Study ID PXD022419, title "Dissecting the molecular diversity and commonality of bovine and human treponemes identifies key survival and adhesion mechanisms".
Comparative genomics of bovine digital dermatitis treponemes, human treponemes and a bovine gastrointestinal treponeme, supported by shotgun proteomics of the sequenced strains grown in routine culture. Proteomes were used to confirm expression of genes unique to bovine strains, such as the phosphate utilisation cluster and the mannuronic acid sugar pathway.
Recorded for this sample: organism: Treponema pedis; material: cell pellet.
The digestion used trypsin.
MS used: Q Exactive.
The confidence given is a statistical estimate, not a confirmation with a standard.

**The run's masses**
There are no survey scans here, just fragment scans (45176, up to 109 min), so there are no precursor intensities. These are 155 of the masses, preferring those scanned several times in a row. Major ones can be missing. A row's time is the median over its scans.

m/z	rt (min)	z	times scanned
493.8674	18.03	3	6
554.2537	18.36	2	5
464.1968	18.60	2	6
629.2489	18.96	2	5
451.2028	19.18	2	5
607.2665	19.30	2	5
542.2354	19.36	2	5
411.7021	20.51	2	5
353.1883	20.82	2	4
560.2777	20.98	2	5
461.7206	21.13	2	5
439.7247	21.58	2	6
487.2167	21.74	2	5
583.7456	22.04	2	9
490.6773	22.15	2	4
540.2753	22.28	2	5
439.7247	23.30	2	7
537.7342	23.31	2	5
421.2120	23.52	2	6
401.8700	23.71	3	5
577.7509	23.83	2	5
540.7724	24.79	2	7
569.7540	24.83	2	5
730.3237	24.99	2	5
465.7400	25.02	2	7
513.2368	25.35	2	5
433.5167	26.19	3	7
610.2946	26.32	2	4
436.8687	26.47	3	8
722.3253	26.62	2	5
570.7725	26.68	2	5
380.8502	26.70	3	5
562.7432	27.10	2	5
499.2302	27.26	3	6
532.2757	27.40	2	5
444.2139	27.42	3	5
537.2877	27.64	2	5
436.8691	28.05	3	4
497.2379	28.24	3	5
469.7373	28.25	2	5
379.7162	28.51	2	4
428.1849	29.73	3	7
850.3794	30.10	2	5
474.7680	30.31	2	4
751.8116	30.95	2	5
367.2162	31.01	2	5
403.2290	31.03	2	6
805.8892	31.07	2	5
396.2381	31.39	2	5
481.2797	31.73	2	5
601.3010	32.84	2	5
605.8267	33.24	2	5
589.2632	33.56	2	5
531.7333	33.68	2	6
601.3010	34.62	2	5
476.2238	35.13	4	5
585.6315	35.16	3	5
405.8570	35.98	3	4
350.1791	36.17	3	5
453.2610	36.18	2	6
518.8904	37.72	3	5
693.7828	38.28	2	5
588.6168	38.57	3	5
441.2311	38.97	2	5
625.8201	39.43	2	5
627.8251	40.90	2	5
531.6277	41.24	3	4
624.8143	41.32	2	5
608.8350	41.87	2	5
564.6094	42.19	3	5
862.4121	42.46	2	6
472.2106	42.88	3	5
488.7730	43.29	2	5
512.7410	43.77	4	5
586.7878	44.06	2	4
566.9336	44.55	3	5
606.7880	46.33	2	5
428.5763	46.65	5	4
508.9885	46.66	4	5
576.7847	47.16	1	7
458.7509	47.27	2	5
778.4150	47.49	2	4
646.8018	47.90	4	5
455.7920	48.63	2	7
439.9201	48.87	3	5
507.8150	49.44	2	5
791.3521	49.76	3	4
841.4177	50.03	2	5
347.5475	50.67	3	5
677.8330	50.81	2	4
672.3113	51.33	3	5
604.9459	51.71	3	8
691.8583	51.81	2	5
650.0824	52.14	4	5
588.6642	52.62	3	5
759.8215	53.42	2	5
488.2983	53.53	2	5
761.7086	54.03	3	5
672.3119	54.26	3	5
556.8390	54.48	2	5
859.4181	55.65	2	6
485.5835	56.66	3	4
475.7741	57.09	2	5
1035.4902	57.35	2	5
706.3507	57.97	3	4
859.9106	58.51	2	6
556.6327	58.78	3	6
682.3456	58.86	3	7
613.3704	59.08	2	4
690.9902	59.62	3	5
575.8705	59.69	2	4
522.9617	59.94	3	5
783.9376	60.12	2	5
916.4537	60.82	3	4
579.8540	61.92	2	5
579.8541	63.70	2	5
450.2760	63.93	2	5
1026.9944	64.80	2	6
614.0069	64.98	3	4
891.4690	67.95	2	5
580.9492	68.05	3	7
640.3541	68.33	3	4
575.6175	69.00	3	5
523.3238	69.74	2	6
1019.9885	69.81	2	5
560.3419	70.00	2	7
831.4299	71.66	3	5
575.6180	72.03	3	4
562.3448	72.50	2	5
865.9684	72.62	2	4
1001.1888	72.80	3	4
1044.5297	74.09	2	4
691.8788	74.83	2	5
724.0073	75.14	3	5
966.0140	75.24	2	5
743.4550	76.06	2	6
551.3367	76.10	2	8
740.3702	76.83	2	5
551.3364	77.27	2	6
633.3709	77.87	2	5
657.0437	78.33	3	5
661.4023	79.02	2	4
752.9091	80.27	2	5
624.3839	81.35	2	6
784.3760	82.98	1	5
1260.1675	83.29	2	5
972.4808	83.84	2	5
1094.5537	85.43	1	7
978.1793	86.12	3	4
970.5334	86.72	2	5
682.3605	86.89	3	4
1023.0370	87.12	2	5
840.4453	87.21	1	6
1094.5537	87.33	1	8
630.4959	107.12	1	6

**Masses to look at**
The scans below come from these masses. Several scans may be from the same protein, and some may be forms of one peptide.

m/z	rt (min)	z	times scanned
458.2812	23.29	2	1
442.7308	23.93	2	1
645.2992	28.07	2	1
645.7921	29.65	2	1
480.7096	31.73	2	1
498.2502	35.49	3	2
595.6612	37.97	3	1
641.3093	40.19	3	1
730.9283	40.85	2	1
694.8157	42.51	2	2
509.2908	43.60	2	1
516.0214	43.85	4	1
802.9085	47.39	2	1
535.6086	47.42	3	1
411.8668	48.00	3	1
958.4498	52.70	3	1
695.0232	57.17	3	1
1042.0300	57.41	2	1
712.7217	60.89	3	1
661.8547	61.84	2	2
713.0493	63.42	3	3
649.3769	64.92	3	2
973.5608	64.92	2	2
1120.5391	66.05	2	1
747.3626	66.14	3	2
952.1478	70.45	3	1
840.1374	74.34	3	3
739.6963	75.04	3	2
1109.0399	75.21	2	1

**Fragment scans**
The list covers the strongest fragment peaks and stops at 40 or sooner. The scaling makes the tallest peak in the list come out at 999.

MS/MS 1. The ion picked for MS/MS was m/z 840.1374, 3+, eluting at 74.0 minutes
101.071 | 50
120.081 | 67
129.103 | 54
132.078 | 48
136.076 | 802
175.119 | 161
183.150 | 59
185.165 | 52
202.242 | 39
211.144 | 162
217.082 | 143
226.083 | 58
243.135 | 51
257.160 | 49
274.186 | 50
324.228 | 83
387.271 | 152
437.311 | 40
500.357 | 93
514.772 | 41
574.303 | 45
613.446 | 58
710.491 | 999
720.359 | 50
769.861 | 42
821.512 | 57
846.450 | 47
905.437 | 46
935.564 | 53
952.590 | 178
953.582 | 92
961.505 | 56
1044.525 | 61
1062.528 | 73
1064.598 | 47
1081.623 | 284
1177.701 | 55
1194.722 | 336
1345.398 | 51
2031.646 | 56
Annotation: [(175.119, "y1"), (274.186, "y2"), (387.271, "y3"), (500.357, "y4"), (613.446, "y5"), (710.491, "y6"), (952.590, "y8"), (1081.623, "y9"), (1194.722, "y10"), (217.082, "b2"), (720.359, "b6"), (961.505, "b8"), (1062.528, "b9"), (257.160, "y2-NH3"), (821.512, "y7-NH3"), (935.564, "y8-NH3"), (1064.598, "y9-NH3"), (1177.701, "y10-NH3"), (1044.525, "b9-H2O"), (183.150, "PI-CO internal"), (211.144, "PI internal"), (243.135, "LE internal"), (324.228, "PII internal"), (437.311, "PIII internal"), (101.071, "imm Q"), (120.081, "imm F"), (136.076, "imm Y")]
Candidates, best first:
1) TDIDKFLQTYVLENQPIIIVR | 99%

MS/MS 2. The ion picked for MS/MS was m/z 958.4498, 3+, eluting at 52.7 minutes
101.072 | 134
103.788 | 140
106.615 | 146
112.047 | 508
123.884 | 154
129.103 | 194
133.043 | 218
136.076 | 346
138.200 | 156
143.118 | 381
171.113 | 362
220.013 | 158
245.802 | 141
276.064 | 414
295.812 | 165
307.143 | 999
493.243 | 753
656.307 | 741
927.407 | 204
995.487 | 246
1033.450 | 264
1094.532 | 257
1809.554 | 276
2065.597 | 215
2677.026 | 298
Annotation: [(307.143, "y2"), (493.243, "y4"), (656.307, "y5"), (171.113, "b2"), (1094.532, "b10"), (129.103, "y1-H2O"), (143.118, "a2"), (276.064, "C[Carbamidomethyl]D internal"), (133.043, "imm C(cam)"), (136.076, "imm Y")]
Candidates, best first:
1) AVIVNHC[Carbamidomethyl]SNVTGSIC[Carbamidomethyl]DLDYVYSVC[Carbamidomethyl]K | 90%

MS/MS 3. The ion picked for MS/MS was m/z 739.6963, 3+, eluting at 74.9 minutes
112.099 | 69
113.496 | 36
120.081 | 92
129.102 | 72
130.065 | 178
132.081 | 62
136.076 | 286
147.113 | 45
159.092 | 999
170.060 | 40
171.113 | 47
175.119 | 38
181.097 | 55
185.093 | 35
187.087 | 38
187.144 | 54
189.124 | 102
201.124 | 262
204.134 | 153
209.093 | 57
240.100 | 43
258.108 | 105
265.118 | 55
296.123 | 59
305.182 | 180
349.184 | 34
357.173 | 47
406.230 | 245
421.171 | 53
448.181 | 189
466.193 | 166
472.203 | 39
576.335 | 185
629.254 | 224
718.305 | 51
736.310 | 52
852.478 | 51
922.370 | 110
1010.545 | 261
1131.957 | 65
Annotation: [(147.113, "y1"), (204.134, "y2"), (305.182, "y3"), (406.230, "y4"), (576.335, "y6"), (852.478, "y8"), (1010.545, "y10"), (736.310, "b7"), (922.370, "b9"), (129.102, "y1-H2O"), (209.093, "b2-H2O"), (296.123, "b3-H2O"), (718.305, "b7-H2O"), (171.113, "GL internal"), (185.093, "PS internal"), (258.108, "AAD internal"), (265.118, "TY internal"), (357.173, "AADV internal"), (421.171, "YAAD internal"), (136.076, "imm Y"), (159.092, "imm W")]
Candidates, best first:
1) EPSSTYAADVWGTLYGLTTGK | 90%

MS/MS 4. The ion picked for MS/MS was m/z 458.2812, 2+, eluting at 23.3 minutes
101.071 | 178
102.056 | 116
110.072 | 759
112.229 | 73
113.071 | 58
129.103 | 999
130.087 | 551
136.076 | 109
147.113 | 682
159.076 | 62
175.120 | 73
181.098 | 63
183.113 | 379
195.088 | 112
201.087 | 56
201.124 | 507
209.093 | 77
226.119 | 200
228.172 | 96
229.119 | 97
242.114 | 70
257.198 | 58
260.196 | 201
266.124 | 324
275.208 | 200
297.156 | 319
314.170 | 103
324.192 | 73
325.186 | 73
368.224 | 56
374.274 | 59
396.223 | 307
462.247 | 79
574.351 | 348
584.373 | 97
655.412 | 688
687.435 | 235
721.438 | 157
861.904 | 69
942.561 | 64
Annotation: [(147.113, "y1"), (275.208, "y2"), (374.274, "y3"), (574.351, "y5"), (687.435, "y6"), (229.119, "b2"), (129.103, "y1-H2O"), (130.087, "y1-NH3"), (257.198, "y2-H2O"), (324.192, "b3-H2O"), (102.056, "a1"), (201.124, "a2"), (314.170, "LAE internal")]
Candidates, best first:
1) EVLAEVKK | 90%

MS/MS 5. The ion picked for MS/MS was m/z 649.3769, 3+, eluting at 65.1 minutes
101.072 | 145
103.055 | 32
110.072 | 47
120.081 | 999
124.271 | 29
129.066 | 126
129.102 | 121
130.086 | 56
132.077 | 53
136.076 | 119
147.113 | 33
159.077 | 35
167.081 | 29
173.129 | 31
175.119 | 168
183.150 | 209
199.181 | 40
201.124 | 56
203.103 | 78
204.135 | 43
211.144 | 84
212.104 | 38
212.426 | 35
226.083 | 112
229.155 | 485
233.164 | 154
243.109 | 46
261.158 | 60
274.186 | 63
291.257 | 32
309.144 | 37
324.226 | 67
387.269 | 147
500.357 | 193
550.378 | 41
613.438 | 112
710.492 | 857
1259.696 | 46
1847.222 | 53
Compared with scan 1, this peptide measures about 572.28 Da lighter. Shared peaks include that scan's y1, y2, y3, y4, y5 and y6.
Annotation: [(175.119, "y1"), (274.186, "y2"), (387.269, "y3"), (500.357, "y4"), (613.438, "y5"), (710.492, "y6"), (261.158, "b2"), (233.164, "a2"), (183.150, "PI-CO internal"), (211.144, "PI internal"), (243.109, "NQ internal"), (324.226, "PII internal"), (101.072, "imm Q"), (120.081, "imm F"), (136.076, "imm Y")]
Candidates, best first:
1) FLQTYVLENQPIIIVR | 90%

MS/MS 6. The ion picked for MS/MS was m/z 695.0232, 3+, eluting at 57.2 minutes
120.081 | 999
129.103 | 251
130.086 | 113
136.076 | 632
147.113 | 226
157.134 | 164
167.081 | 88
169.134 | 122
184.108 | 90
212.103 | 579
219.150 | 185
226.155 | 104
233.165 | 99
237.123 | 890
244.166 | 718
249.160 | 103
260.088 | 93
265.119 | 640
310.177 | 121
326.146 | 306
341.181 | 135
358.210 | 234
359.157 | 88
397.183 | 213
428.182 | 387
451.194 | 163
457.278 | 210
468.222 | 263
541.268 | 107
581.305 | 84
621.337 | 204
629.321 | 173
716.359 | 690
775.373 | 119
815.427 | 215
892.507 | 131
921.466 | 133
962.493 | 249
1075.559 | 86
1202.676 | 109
Annotation: [(147.113, "y1"), (244.166, "y2"), (358.210, "y3"), (457.278, "y4"), (629.321, "y6"), (716.359, "y7"), (815.427, "y8"), (962.493, "y9"), (265.119, "b2"), (428.182, "b3"), (541.268, "b4"), (129.103, "y1-H2O"), (130.086, "y1-NH3"), (226.155, "y2-H2O"), (341.181, "y3-NH3"), (237.123, "a2"), (184.108, "PN-CO internal"), (212.103, "PN internal"), (260.088, "SGD internal"), (326.146, "PNN internal"), (359.157, "VSGD internal"), (397.183, "PNNA internal"), (468.222, "PNNAA internal"), (581.305, "PNNAAI internal"), (120.081, "imm F"), (136.076, "imm Y")]
Candidates, best first:
1) TYYIPNNAAIFVSGDVNPK | 99%

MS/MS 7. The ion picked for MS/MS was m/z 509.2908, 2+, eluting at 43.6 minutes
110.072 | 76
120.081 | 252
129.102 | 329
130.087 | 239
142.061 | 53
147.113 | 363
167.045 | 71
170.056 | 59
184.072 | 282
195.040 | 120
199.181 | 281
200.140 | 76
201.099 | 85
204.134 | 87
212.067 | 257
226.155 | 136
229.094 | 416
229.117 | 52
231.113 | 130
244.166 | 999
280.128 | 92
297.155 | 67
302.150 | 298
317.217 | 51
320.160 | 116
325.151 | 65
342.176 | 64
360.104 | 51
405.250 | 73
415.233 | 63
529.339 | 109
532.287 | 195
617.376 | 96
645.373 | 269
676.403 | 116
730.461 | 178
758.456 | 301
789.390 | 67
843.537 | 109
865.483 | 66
Annotation: [(147.113, "y1"), (244.166, "y2"), (529.339, "y5"), (676.403, "y6"), (229.094, "b2"), (342.176, "b3"), (129.102, "y1-H2O"), (130.087, "y1-NH3"), (226.155, "y2-H2O"), (212.067, "b2-NH3"), (325.151, "b3-NH3"), (201.099, "a2"), (302.150, "FTA-H2O internal"), (320.160, "FTA internal"), (120.081, "imm F")]
Candidates, best first:
1) NNIFTAIPK | 99%

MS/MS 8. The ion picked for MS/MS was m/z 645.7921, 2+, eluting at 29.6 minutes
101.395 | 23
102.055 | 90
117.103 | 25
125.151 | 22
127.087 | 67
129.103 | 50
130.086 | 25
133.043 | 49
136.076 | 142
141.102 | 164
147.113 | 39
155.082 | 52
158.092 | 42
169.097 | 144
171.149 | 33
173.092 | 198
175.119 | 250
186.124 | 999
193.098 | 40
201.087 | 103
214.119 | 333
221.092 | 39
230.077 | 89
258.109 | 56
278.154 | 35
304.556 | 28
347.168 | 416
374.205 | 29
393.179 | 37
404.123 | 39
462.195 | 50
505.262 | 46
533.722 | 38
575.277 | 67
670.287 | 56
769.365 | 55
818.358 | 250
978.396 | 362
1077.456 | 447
Annotation: [(175.119, "y1"), (347.168, "y3"), (462.195, "y4"), (575.277, "y5"), (818.358, "y7"), (978.396, "y8"), (1077.456, "y9"), (214.119, "b2"), (158.092, "y1-NH3"), (186.124, "a2"), (404.123, "C[Carbamidomethyl]NE internal"), (102.055, "imm E"), (133.043, "imm C(cam)")]
Candidates, best first:
1) NVVC[Carbamidomethyl]NEIN[Deamidated]GDR | 99%

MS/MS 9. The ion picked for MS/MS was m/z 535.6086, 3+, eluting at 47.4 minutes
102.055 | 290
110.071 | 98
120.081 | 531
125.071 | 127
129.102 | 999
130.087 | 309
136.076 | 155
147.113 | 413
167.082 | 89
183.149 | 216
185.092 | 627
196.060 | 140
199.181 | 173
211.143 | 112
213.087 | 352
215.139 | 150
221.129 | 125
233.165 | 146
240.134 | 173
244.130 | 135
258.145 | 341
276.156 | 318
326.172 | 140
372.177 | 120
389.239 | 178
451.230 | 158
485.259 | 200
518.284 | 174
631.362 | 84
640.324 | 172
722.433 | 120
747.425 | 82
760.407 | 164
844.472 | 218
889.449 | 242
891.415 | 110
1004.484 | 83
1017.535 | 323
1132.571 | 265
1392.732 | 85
Annotation: [(147.113, "y1"), (276.156, "y2"), (389.239, "y3"), (518.284, "y4"), (631.362, "y5"), (760.407, "y6"), (889.449, "y7"), (1017.535, "y8"), (1132.571, "y9"), (640.324, "y10 2+"), (1392.732, "y11"), (213.087, "b2"), (326.172, "b3"), (129.102, "y1-H2O"), (130.087, "y1-NH3"), (258.145, "y2-H2O"), (185.092, "a2"), (183.149, "PL-CO internal"), (211.143, "PL internal"), (244.130, "DK internal"), (372.177, "EEL internal"), (485.259, "ELEI internal"), (102.055, "imm E"), (120.081, "imm F")]
Candidates, best first:
1) DPLFDKEELEIEK | 99%

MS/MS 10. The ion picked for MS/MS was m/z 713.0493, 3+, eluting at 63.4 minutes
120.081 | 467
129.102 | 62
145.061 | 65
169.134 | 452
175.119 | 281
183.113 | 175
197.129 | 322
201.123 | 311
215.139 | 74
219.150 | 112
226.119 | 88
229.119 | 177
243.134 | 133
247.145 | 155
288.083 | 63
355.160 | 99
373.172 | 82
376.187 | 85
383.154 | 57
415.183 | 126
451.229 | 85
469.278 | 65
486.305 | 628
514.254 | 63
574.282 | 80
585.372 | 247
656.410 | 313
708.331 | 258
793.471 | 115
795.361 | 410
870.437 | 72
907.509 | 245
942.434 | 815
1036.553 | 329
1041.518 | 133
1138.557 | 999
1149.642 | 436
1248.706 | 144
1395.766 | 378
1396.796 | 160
Annotation: [(175.119, "y1"), (486.305, "y4"), (585.372, "y5"), (656.410, "y6"), (793.471, "y7"), (907.509, "y8"), (1036.553, "y9"), (1149.642, "y10"), (1248.706, "y11"), (1395.766, "y12"), (229.119, "b2"), (514.254, "b5"), (469.278, "y4-NH3"), (383.154, "b4-H2O"), (201.123, "a2"), (169.134, "VP-CO internal"), (197.129, "VP internal"), (215.139, "LT internal"), (219.150, "VF-CO internal"), (243.134, "LE internal"), (247.145, "VF internal"), (288.083, "DN[Deamidated]G internal"), (376.187, "EVF internal"), (415.183, "N[Deamidated]GLE internal"), (120.081, "imm F")]
Candidates, best first:
1) LDN[Deamidated]GLEVFVLENHAVPLTR | 95%

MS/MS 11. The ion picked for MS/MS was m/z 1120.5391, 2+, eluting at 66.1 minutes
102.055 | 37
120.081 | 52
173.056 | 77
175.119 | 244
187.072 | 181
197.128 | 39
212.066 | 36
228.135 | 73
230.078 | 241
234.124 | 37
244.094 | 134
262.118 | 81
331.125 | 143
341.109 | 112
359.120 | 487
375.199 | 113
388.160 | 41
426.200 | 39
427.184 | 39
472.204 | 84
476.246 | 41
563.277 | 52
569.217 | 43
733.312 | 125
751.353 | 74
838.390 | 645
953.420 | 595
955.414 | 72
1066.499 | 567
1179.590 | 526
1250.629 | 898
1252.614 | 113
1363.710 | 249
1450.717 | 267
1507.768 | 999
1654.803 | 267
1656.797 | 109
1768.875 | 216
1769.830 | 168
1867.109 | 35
Annotation: [(175.119, "y1"), (375.199, "y3"), (476.246, "y4"), (563.277, "y5"), (751.353, "y7"), (838.390, "y8"), (953.420, "y9"), (1066.499, "y10"), (1179.590, "y11"), (1250.629, "y12"), (1363.710, "y13"), (1507.768, "y15"), (1768.875, "y17"), (173.056, "b2"), (230.078, "b3"), (359.120, "b4"), (472.204, "b5"), (733.312, "b7"), (212.066, "b3-H2O"), (341.109, "b4-H2O"), (569.217, "b6-NH3"), (331.125, "a4"), (187.072, "GE internal"), (228.135, "IN internal"), (234.124, "NF-CO internal"), (244.094, "GGE internal"), (262.118, "NF internal"), (102.055, "imm E"), (120.081, "imm F")]
Candidates, best first:
1) DGGEINFGSIALIDSSTSTAER | 99%

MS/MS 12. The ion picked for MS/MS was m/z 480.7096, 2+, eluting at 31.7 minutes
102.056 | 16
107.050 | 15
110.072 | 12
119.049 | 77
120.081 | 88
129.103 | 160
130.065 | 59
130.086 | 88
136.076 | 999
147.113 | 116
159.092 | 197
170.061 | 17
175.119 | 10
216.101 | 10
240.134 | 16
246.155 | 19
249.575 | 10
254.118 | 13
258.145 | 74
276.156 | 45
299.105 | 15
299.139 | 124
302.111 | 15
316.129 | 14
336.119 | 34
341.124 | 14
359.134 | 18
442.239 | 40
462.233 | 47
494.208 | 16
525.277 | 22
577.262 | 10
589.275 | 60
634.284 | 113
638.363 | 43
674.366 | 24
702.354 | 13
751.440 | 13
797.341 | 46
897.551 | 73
Annotation: [(147.113, "y1"), (276.156, "y2"), (462.233, "y3"), (577.262, "y4"), (634.284, "y5"), (797.341, "y6"), (129.103, "y1-H2O"), (130.086, "y1-NH3"), (258.145, "y2-H2O"), (299.139, "a2"), (302.111, "DW internal"), (316.129, "WE internal"), (336.119, "YGD internal"), (359.134, "GDW internal"), (102.056, "imm E"), (136.076, "imm Y"), (159.092, "imm W")]
Candidates, best first:
1) YYGDWEK | 99%

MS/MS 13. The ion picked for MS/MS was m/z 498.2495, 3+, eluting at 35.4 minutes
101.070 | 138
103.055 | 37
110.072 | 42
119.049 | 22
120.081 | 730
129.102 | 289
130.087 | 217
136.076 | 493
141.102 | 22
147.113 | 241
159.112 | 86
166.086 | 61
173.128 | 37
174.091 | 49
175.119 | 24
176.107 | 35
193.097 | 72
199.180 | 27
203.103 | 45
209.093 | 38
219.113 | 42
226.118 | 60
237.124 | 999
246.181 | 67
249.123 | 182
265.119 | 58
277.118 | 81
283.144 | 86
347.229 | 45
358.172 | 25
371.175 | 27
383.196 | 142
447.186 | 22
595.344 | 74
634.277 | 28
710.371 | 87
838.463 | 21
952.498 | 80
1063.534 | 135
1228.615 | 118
Annotation: [(147.113, "y1"), (246.181, "y2"), (347.229, "y3"), (595.344, "y5"), (710.371, "y6"), (838.463, "y7"), (952.498, "y8"), (1228.615, "y10"), (265.119, "b2"), (129.102, "y1-H2O"), (130.087, "y1-NH3"), (1063.534, "y9-H2O"), (237.124, "a2"), (203.103, "TT internal"), (249.123, "FT internal"), (277.118, "FE internal"), (358.172, "NKD internal"), (120.081, "imm F"), (136.076, "imm Y")]
Candidates, best first:
1) TYFENKDFTTVK | 99%

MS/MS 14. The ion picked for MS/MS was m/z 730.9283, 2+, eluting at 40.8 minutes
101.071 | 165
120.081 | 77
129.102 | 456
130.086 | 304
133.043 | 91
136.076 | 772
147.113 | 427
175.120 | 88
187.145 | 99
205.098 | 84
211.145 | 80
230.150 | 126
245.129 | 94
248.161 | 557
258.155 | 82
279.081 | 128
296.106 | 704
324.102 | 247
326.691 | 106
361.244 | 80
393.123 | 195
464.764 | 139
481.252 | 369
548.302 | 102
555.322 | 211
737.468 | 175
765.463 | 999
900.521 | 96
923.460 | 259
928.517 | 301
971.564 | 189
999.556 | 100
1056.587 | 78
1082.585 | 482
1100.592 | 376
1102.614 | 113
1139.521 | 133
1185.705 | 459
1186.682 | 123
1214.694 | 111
Annotation: [(147.113, "y1"), (248.161, "y2"), (361.244, "y3"), (258.155, "b2"), (555.322, "b5"), (326.691, "b6 2+"), (765.463, "b7"), (928.517, "b8"), (464.764, "b8 2+"), (999.556, "b9"), (1100.592, "b10"), (129.102, "y1-H2O"), (130.086, "y1-NH3"), (230.150, "y2-H2O"), (1186.682, "y11-NH3"), (1082.585, "b10-H2O"), (737.468, "a7"), (900.521, "a8"), (971.564, "a9"), (211.145, "PI internal"), (136.076, "imm Y")]
Candidates, best first:
1) TRPTVPIYATITK | 99%

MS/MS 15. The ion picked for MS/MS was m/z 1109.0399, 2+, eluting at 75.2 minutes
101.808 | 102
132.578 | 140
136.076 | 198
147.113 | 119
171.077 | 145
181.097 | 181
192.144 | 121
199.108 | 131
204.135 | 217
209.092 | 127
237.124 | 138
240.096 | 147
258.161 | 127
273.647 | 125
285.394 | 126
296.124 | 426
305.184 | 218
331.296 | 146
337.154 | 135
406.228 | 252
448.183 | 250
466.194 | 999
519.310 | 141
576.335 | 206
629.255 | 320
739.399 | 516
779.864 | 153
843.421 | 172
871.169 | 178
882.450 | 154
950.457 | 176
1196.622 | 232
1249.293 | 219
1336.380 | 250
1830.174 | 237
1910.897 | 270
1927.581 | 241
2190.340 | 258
Same neutral mass as scan 3, in a different charge state and at about the same time. The peaks in common include that scan's y1, y2, y3, y4 and y6.
Annotation: [(147.113, "y1"), (204.135, "y2"), (305.184, "y3"), (406.228, "y4"), (519.310, "y5"), (576.335, "y6"), (739.399, "y7"), (1196.622, "y11"), (209.092, "b2-H2O"), (296.124, "b3-H2O"), (199.108, "a2"), (136.076, "imm Y")]
Candidates, best first:
1) EPSSTYAADVWGTLYGLTTGK | 90%

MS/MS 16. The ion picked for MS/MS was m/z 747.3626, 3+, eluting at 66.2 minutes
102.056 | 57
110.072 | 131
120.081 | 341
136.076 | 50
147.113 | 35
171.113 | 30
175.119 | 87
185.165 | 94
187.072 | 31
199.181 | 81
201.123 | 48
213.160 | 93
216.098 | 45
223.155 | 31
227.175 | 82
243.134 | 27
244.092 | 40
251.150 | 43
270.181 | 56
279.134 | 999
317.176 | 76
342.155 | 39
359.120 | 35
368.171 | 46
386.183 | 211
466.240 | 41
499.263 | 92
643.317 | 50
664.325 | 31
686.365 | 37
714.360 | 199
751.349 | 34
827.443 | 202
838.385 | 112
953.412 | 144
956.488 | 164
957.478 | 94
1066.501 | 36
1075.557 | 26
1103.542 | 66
Same neutral mass as scan 11, at another charge and at about the same time. Shared peaks include scan 11's b4, y1, y7, y8, y9 and y10.
Annotation: [(175.119, "y1"), (664.325, "y6"), (751.349, "y7"), (838.385, "y8"), (953.412, "y9"), (1066.501, "y10"), (359.120, "b4"), (102.056, "imm E"), (120.081, "imm F")]
Candidates, best first:
1) DGGEINFGSIALIDSSTSTAER | 90%

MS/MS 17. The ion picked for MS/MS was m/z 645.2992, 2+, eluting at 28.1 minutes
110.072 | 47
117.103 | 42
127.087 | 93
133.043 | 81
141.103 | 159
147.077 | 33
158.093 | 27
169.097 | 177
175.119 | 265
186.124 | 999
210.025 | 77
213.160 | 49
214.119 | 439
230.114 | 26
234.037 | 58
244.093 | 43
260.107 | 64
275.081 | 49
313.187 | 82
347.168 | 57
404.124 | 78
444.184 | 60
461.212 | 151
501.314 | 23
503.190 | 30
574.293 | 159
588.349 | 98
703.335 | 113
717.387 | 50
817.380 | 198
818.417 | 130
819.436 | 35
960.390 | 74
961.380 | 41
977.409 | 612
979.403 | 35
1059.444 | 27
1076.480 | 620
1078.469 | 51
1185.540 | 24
Relative to scan 8, the neutral mass is about 0.99 Da lighter. Recurring here: that scan's b2, y1 and y3. Shifted by that mass: scan 8's y4 to 461.212, y5 to 574.293, y7 to 817.380, y8 to 977.409, y9 to 1076.480.
Annotation: [(175.119, "y1"), (347.168, "y3"), (461.212, "y4"), (574.293, "y5"), (703.335, "y6"), (817.380, "y7"), (977.409, "y8"), (1076.480, "y9"), (214.119, "b2"), (313.187, "b3"), (158.093, "y1-NH3"), (444.184, "y4-NH3"), (960.390, "y8-NH3"), (1059.444, "y9-NH3"), (186.124, "a2"), (244.093, "NE internal"), (260.107, "VC[Carbamidomethyl] internal"), (275.081, "C[Carbamidomethyl]N internal"), (404.124, "C[Carbamidomethyl]NE internal"), (503.190, "VC[Carbamidomethyl]NE internal"), (133.043, "imm C(cam)")]
Candidates, best first:
1) NVVC[Carbamidomethyl]NEINGDR | 99%

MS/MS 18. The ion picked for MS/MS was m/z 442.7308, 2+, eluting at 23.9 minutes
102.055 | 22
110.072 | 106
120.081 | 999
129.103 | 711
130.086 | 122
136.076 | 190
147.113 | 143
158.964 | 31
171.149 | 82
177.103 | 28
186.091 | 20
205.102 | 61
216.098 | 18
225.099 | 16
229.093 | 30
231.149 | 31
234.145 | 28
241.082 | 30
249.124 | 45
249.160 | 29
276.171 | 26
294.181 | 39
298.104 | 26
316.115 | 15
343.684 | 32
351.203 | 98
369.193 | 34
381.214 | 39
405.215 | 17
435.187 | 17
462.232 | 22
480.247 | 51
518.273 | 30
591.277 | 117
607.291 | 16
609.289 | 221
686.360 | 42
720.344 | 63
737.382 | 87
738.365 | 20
Annotation: [(147.113, "y1"), (294.181, "y2"), (351.203, "y3"), (480.247, "y4"), (609.289, "y5"), (737.382, "y6"), (369.193, "y6 2+"), (276.171, "b2"), (405.215, "b3"), (591.277, "b5"), (129.103, "y1-H2O"), (130.086, "y1-NH3"), (462.232, "y4-H2O"), (720.344, "b6-H2O"), (298.104, "EEG-H2O internal"), (316.115, "EEG internal"), (102.055, "imm E"), (120.081, "imm F")]
Candidates, best first:
1) FKEEGFK | 99%

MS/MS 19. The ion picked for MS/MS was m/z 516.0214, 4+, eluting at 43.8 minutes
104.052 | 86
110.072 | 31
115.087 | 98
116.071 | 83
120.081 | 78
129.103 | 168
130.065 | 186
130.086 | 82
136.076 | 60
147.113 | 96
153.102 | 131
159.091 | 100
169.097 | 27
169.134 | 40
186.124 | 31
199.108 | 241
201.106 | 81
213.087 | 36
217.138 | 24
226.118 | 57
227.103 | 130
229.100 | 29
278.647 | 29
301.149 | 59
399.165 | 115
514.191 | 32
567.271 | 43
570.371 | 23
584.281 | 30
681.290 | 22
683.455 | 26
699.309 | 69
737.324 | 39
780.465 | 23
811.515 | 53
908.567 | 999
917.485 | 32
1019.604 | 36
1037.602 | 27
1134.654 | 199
Annotation: [(147.113, "y1"), (570.371, "y5"), (683.455, "y6"), (811.515, "y7"), (908.567, "y8"), (1037.602, "y9"), (1134.654, "y10"), (186.124, "b2"), (301.149, "b3"), (584.281, "b5"), (699.309, "b6"), (129.103, "y1-H2O"), (130.086, "y1-NH3"), (1019.604, "y9-H2O"), (169.097, "b2-NH3"), (681.290, "b6-H2O"), (199.108, "PE-CO internal"), (201.106, "PM-CO internal"), (213.087, "DP internal"), (226.118, "PQ internal"), (227.103, "PE internal"), (229.100, "PM internal"), (399.165, "DPW internal"), (514.191, "DPWD internal"), (104.052, "imm M"), (159.091, "imm W")]
Candidates, best first:
1) GKDPWDPMPEPQIRPAVK | 99%

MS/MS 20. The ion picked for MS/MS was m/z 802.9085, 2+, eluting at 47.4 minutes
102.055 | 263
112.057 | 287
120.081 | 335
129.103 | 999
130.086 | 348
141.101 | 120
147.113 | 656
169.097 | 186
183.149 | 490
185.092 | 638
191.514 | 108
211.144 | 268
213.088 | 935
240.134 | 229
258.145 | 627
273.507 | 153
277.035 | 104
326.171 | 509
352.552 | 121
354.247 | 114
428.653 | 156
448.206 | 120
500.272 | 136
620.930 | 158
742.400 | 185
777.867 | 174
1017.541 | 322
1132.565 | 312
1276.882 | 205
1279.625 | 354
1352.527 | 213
Same neutral mass as scan 9, in a different charge state and at about the same time. Shared peaks include that scan's b2, b3, y1, y8 and y9.
Annotation: [(147.113, "y1"), (1017.541, "y8"), (1132.565, "y9"), (1279.625, "y10"), (213.088, "b2"), (326.171, "b3"), (129.103, "y1-H2O"), (130.086, "y1-NH3"), (258.145, "y2-H2O"), (500.272, "y4-H2O"), (742.400, "y6-H2O"), (185.092, "a2"), (183.149, "PL-CO internal"), (211.144, "PL internal"), (102.055, "imm E"), (120.081, "imm F")]
Candidates, best first:
1) DPLFDKEELEIEK | 90%

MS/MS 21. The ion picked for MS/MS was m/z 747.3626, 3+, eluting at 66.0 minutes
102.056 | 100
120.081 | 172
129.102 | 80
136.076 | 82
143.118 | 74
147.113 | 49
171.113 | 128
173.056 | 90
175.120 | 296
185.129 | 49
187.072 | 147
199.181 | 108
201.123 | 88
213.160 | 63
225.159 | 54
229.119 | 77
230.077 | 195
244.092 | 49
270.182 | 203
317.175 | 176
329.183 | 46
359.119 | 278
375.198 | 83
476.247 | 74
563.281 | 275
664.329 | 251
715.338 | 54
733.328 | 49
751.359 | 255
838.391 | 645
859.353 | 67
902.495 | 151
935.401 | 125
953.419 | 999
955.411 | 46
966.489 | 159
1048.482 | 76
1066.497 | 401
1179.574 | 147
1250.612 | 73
The same precursor as scan 16 and at about the same time. Recurring here: that scan's b4, y1, y6, y7, y8, y9 and y10.
Annotation: [(175.120, "y1"), (375.198, "y3"), (476.247, "y4"), (563.281, "y5"), (664.329, "y6"), (751.359, "y7"), (838.391, "y8"), (953.419, "y9"), (1066.497, "y10"), (1179.574, "y11"), (1250.612, "y12"), (173.056, "b2"), (230.077, "b3"), (359.119, "b4"), (733.328, "b7"), (935.401, "y9-H2O"), (1048.482, "y10-H2O"), (859.353, "b9-H2O"), (185.129, "IA internal"), (187.072, "GE internal"), (201.123, "SI internal"), (229.119, "ID internal"), (244.092, "GGE internal"), (329.183, "GSIA internal"), (102.056, "imm E"), (120.081, "imm F")]
Candidates, best first:
1) DGGEINFGSIALIDSSTSTAER | 99%

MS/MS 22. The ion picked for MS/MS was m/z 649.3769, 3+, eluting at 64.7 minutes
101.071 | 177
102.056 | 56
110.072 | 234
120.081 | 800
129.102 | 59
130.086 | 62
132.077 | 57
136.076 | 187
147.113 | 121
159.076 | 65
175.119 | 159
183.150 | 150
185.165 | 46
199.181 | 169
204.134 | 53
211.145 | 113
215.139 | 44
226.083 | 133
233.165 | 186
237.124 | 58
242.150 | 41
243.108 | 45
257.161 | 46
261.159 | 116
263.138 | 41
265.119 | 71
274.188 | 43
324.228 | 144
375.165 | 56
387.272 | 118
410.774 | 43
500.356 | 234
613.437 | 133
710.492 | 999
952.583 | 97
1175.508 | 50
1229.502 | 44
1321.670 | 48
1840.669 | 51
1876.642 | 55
Same precursor as scan 5 and at about the same time. Recurring here: scan 5's b2, y1, y2, y3, y4, y5 and y6.
Annotation: [(175.119, "y1"), (274.188, "y2"), (387.272, "y3"), (500.356, "y4"), (613.437, "y5"), (710.492, "y6"), (261.159, "b2"), (257.161, "y2-NH3"), (233.165, "a2"), (183.150, "PI-CO internal"), (211.145, "PI internal"), (237.124, "TY-CO internal"), (242.150, "LQ internal"), (243.108, "NQ internal"), (263.138, "YV internal"), (265.119, "TY internal"), (324.228, "PII internal"), (101.071, "imm Q"), (102.056, "imm E"), (120.081, "imm F"), (136.076, "imm Y")]
Candidates, best first:
1) FLQTYVLENQPIIIVR | 99%

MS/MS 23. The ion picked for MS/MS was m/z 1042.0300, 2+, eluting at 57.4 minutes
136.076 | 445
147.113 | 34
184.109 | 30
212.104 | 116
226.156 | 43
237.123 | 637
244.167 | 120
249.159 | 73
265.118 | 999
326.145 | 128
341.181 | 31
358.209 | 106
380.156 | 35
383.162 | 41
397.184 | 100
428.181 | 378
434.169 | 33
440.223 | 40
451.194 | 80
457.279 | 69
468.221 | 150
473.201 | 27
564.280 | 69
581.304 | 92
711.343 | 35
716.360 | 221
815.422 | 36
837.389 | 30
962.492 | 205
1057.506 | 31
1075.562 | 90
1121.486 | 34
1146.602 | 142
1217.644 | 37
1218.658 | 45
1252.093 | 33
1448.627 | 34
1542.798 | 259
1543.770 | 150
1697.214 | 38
The same neutral mass as scan 6, in a different charge state and at about the same time. Recurring here: that scan's b3, y1, y2, y3, y4, y7, y8 and y9.
Annotation: [(147.113, "y1"), (244.167, "y2"), (358.209, "y3"), (457.279, "y4"), (716.360, "y7"), (815.422, "y8"), (962.492, "y9"), (1075.562, "y10"), (1146.602, "y11"), (1217.644, "y12"), (1542.798, "y15"), (265.118, "b2"), (428.181, "b3"), (226.156, "y2-H2O"), (341.181, "y3-NH3"), (237.123, "a2"), (184.109, "PN-CO internal"), (212.104, "PN internal"), (326.145, "PNN internal"), (397.184, "PNNA internal"), (468.221, "PNNAA internal"), (581.304, "PNNAAI internal"), (136.076, "imm Y")]
Candidates, best first:
1) TYYIPNNAAIFVSGDVNPK | 99%

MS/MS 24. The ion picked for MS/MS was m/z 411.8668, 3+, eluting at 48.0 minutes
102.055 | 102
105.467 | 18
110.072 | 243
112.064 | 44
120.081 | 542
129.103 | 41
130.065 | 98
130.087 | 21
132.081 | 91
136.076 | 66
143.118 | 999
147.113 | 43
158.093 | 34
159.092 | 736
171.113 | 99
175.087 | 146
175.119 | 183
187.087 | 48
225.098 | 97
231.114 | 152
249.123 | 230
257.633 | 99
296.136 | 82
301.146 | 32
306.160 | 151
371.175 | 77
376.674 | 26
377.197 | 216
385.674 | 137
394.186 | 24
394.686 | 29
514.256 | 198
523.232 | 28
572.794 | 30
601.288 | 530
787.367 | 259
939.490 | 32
Annotation: [(175.119, "y1"), (306.160, "y2"), (377.197, "y3"), (514.256, "y4"), (257.633, "y4 2+"), (601.288, "y5"), (301.146, "y5 2+"), (787.367, "y6"), (394.186, "y6 2+"), (171.113, "b2"), (158.093, "y1-NH3"), (385.674, "y6-NH3 2+"), (523.232, "y8-H2O 2+"), (143.118, "a2"), (225.098, "SH internal"), (296.136, "SHA internal"), (102.055, "imm E"), (110.072, "imm H"), (120.081, "imm F"), (159.092, "imm W")]
Candidates, best first:
1) GLEFWSHAMR | 99%

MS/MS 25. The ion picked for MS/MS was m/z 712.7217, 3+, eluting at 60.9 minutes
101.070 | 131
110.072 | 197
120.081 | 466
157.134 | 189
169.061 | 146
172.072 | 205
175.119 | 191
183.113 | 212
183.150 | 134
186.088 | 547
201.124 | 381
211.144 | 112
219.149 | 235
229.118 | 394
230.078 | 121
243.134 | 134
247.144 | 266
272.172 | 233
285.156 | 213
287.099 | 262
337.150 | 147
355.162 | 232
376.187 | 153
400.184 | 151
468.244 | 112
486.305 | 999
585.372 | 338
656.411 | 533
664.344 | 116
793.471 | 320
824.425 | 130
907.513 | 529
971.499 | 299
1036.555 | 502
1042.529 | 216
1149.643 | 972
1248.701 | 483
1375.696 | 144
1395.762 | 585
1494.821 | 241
Relative to scan 10, this peptide measures about 0.98 Da lighter. Shared peaks include that scan's y4, y5, y6, y7, y8, y9, y10 and y11.
Annotation: [(175.119, "y1"), (486.305, "y4"), (585.372, "y5"), (656.411, "y6"), (793.471, "y7"), (907.513, "y8"), (1036.555, "y9"), (1149.643, "y10"), (1248.701, "y11"), (229.118, "b2"), (400.184, "b4"), (201.124, "a2"), (172.072, "NG internal"), (183.150, "PL-CO internal"), (211.144, "PL internal"), (219.149, "VF-CO internal"), (230.078, "DN internal"), (243.134, "LE internal"), (247.144, "VF internal"), (285.156, "NGL internal"), (287.099, "DNG internal"), (376.187, "EVF internal"), (110.072, "imm H"), (120.081, "imm F")]
Candidates, best first:
1) LDNGLEVFVLENHAVPLTR | 99%

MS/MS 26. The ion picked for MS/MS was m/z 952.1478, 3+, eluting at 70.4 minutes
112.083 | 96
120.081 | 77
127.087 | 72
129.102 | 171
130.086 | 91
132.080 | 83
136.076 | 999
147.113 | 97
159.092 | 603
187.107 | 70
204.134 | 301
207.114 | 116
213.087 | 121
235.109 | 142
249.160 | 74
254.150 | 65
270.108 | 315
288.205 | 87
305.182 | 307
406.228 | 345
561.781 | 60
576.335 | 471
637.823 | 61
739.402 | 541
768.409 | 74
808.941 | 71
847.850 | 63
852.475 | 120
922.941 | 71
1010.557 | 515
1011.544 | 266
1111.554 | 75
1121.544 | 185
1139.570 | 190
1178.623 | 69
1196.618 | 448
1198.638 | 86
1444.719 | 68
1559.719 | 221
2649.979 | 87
Relative to scan 3, this peptide measures about 637.35 Da heavier. The peaks in common include scan 3's y1, y2, y3, y4, y6, y8 and y10. Moved by the same mass: scan 3's b9 to 1559.719 (b15 here).
Annotation: [(147.113, "y1"), (204.134, "y2"), (305.182, "y3"), (406.228, "y4"), (576.335, "y6"), (739.402, "y7"), (852.475, "y8"), (1010.557, "y10"), (1196.618, "y11"), (270.108, "b3"), (1139.570, "b11"), (1444.719, "b14"), (1559.719, "b15"), (922.941, "b17 2+"), (129.102, "y1-H2O"), (130.086, "y1-NH3"), (187.107, "y2-NH3"), (1178.623, "y11-H2O"), (1121.544, "b11-H2O"), (561.781, "b11-NH3 2+"), (127.087, "a2"), (207.114, "YA-CO internal"), (213.087, "PD internal"), (235.109, "YA internal"), (136.076, "imm Y"), (159.092, "imm W")]
Candidates, best first:
1) GPDVIREPSSTYAADVWGTLYGLTTGK | 99%

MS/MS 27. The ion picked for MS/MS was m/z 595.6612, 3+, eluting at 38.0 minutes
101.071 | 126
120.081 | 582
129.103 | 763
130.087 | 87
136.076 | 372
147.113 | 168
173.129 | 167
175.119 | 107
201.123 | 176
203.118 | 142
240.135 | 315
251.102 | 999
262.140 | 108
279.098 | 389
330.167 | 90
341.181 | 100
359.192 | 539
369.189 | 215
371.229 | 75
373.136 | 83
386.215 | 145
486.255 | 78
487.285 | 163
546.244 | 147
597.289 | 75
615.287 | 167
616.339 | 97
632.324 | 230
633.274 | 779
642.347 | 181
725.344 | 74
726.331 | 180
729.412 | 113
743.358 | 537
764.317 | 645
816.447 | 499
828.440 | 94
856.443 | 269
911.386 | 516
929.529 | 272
Annotation: [(147.113, "y1"), (262.140, "y2"), (359.192, "y3"), (487.285, "y4"), (729.412, "y6"), (816.447, "y7"), (929.529, "y8"), (371.229, "b3"), (486.255, "b4"), (743.358, "b6"), (856.443, "b7"), (129.103, "y1-H2O"), (130.087, "y1-NH3"), (341.181, "y3-H2O"), (597.289, "b5-H2O"), (725.344, "b6-H2O"), (726.331, "b6-NH3"), (330.167, "SLE internal"), (373.136, "DEQ internal"), (101.071, "imm Q")]
Candidates, best first:
1) KLEDEQILSLEKPDK | 99%

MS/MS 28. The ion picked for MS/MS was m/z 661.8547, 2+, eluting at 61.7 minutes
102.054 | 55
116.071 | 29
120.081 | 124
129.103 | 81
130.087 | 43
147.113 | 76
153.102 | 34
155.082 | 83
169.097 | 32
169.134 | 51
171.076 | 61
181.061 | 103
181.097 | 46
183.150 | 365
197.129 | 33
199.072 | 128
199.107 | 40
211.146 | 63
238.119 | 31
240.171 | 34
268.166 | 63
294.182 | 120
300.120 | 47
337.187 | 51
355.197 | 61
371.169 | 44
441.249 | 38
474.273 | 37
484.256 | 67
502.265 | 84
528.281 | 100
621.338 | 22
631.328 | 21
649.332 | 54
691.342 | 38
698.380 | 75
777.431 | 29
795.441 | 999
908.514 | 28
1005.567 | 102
Annotation: [(147.113, "y1"), (294.182, "y2"), (441.249, "y3"), (528.281, "y4"), (698.380, "y6"), (795.441, "y7"), (908.514, "y8"), (1005.567, "y9"), (129.103, "y1-H2O"), (130.087, "y1-NH3"), (777.431, "y7-H2O"), (199.072, "b2-H2O"), (300.120, "b3-H2O"), (102.054, "a1"), (155.082, "PG internal"), (181.097, "TP-H2O internal"), (183.150, "PI-CO internal"), (199.107, "TP internal"), (211.146, "PI internal"), (268.166, "IPG internal"), (355.197, "PGLS internal"), (502.265, "PGLSF internal"), (649.332, "PGLSFF internal"), (120.081, "imm F")]
Candidates, best first:
1) ESTPIPGLSFFK | 99%

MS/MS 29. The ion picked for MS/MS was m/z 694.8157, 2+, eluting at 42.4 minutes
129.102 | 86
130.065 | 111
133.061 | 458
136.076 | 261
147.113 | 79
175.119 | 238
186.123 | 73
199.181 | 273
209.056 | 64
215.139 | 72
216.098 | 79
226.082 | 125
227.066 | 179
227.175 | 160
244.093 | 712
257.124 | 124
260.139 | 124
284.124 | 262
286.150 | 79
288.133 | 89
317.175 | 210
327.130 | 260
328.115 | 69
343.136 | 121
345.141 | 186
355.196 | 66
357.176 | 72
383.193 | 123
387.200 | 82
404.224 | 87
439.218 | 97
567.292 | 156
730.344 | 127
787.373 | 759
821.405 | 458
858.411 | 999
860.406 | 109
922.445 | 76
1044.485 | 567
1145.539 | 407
Annotation: [(175.119, "y1"), (404.224, "y3"), (567.292, "y4"), (787.373, "y6"), (858.411, "y7"), (1044.485, "y8"), (1145.539, "y9"), (244.093, "b2"), (345.141, "b3"), (286.150, "y2-NH3"), (387.200, "y3-NH3"), (226.082, "b2-H2O"), (227.066, "b2-NH3"), (327.130, "b3-H2O"), (328.115, "b3-NH3"), (216.098, "a2"), (260.139, "TW-CO internal"), (288.133, "TW internal"), (136.076, "imm Y")]
Candidates, best first:
1) DQTWAGYYTQR | 99%

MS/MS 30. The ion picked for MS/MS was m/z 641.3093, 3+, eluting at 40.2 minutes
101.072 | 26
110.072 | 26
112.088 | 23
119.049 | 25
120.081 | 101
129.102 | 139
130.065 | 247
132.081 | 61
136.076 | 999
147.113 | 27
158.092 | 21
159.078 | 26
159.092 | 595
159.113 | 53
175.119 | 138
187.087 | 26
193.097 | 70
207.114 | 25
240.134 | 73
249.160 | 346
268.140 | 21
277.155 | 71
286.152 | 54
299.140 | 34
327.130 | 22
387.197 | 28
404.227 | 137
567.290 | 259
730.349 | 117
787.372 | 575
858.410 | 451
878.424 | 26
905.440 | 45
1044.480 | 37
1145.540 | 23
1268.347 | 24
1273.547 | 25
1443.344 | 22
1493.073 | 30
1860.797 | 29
Against scan 29, this peptide measures about 533.29 Da heavier. The peaks in common include that scan's y1, y3, y4, y6, y7, y8 and y9. Moved by the same mass: that scan's b3 to 878.424 (b7 here).
Annotation: [(175.119, "y1"), (404.227, "y3"), (567.290, "y4"), (730.349, "y5"), (787.372, "y6"), (858.410, "y7"), (1044.480, "y8"), (1145.540, "y9"), (277.155, "b2"), (878.424, "b7"), (158.092, "y1-NH3"), (286.152, "y2-NH3"), (387.197, "y3-NH3"), (249.160, "a2"), (101.072, "imm Q"), (112.088, "imm R-NH3"), (136.076, "imm Y"), (159.092, "imm W")]
Candidates, best first:
1) LYEKDQTWAGYYTQR | 99%

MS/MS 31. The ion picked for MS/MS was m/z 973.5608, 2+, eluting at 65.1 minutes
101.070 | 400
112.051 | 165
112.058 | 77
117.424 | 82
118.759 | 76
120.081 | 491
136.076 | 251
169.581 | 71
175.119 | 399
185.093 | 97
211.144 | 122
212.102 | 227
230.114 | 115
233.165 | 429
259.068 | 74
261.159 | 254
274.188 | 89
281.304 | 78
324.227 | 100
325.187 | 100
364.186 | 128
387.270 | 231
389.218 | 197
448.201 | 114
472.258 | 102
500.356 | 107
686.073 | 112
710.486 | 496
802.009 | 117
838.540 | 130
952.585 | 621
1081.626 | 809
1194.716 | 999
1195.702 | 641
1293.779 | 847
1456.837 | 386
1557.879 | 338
Same neutral mass as scan 5, at another charge and at about the same time. The peaks in common include that scan's b2, y1, y2, y3, y4 and y6.
Annotation: [(175.119, "y1"), (274.188, "y2"), (387.270, "y3"), (500.356, "y4"), (710.486, "y6"), (838.540, "y7"), (952.585, "y8"), (1081.626, "y9"), (1194.716, "y10"), (1293.779, "y11"), (1456.837, "y12"), (1557.879, "y13"), (261.159, "b2"), (389.218, "b3"), (472.258, "b4-H2O"), (233.165, "a2"), (211.144, "PI internal"), (212.102, "QT-H2O internal"), (230.114, "QT internal"), (324.227, "PII internal"), (364.186, "TYV internal"), (101.070, "imm Q"), (120.081, "imm F"), (136.076, "imm Y")]
Candidates, best first:
1) FLQTYVLENQPIIIVR | 99%

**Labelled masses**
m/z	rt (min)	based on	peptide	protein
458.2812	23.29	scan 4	EVLAEVKK	Peptidase M16 domain-containing protein (S6A825)
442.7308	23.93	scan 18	FKEEGFK	Peptidase M16 domain-containing protein (S6A825)
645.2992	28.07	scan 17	NVVC[Carbamidomethyl]NEINGDR	Peptidase M16 domain-containing protein (S6A825)
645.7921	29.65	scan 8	NVVC[Carbamidomethyl]NEIN[Deamidated]GDR	Peptidase M16 domain-containing protein (S6A825)
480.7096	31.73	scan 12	YYGDWEK	Peptidase M16 domain-containing protein (S6A825)
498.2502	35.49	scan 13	TYFENKDFTTVK	Peptidase M16 domain-containing protein (S6A825)
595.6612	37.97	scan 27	KLEDEQILSLEKPDK	Peptidase M16 domain-containing protein (S6A825)
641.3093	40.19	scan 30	LYEKDQTWAGYYTQR	Peptidase M16 domain-containing protein (S6A825)
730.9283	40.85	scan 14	TRPTVPIYATITK	Peptidase M16 domain-containing protein (S6A825)
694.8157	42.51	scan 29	DQTWAGYYTQR	Peptidase M16 domain-containing protein (S6A825)
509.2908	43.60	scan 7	NNIFTAIPK	Peptidase M16 domain-containing protein (S6A825)
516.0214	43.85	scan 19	GKDPWDPMPEPQIRPAVK	Peptidase M16 domain-containing protein (S6A825)
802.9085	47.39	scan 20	DPLFDKEELEIEK	Peptidase M16 domain-containing protein (S6A825)
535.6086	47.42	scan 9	DPLFDKEELEIEK	Peptidase M16 domain-containing protein (S6A825)
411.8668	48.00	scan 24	GLEFWSHAMR	Peptidase M16 domain-containing protein (S6A825)
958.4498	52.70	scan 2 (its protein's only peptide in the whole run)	AVIVNHC[Carbamidomethyl]SNVTGSIC[Carbamidomethyl]DLDYVYSVC[Carbamidomethyl]K	cysteine desulfurase (S5ZM70) (rests on one peptide)
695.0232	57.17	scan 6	TYYIPNNAAIFVSGDVNPK	Peptidase M16 domain-containing protein (S6A825)
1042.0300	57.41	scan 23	TYYIPNNAAIFVSGDVNPK	Peptidase M16 domain-containing protein (S6A825)
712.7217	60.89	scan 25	LDNGLEVFVLENHAVPLTR	Peptidase M16 domain-containing protein (S6A825)
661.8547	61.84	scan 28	ESTPIPGLSFFK	Peptidase M16 domain-containing protein (S6A825)
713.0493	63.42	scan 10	LDN[Deamidated]GLEVFVLENHAVPLTR	Peptidase M16 domain-containing protein (S6A825)
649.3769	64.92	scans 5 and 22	FLQTYVLENQPIIIVR	Peptidase M16 domain-containing protein (S6A825)
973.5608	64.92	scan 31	FLQTYVLENQPIIIVR	Peptidase M16 domain-containing protein (S6A825)
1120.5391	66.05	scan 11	DGGEINFGSIALIDSSTSTAER	Peptidase M16 domain-containing protein (S6A825)
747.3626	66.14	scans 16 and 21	DGGEINFGSIALIDSSTSTAER	Peptidase M16 domain-containing protein (S6A825)
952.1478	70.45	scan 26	GPDVIREPSSTYAADVWGTLYGLTTGK	Peptidase M16 domain-containing protein (S6A825)
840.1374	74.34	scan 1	TDIDKFLQTYVLENQPIIIVR	Peptidase M16 domain-containing protein (S6A825)
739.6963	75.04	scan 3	EPSSTYAADVWGTLYGLTTGK	Peptidase M16 domain-containing protein (S6A825)
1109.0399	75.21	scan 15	EPSSTYAADVWGTLYGLTTGK	Peptidase M16 domain-containing protein (S6A825)

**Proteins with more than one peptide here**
- Scans 1, 3, 4, 5, 6, 7, 8, 9, 10, 11, 12, 13, 14, 15, 16, 17, 18, 19, 20, 21, 22, 23, 24, 25, 26, 27, 28, 29, 30 and 31: 21 peptides of Peptidase M16 domain-containing protein (TPE_0593, S6A825, Treponema pedis). These scans cover residues 27-57, 132-178, 211-262, 287-313, 316-361, 381-392, 394-408, 438-458 and 471-477 of its 491 residues.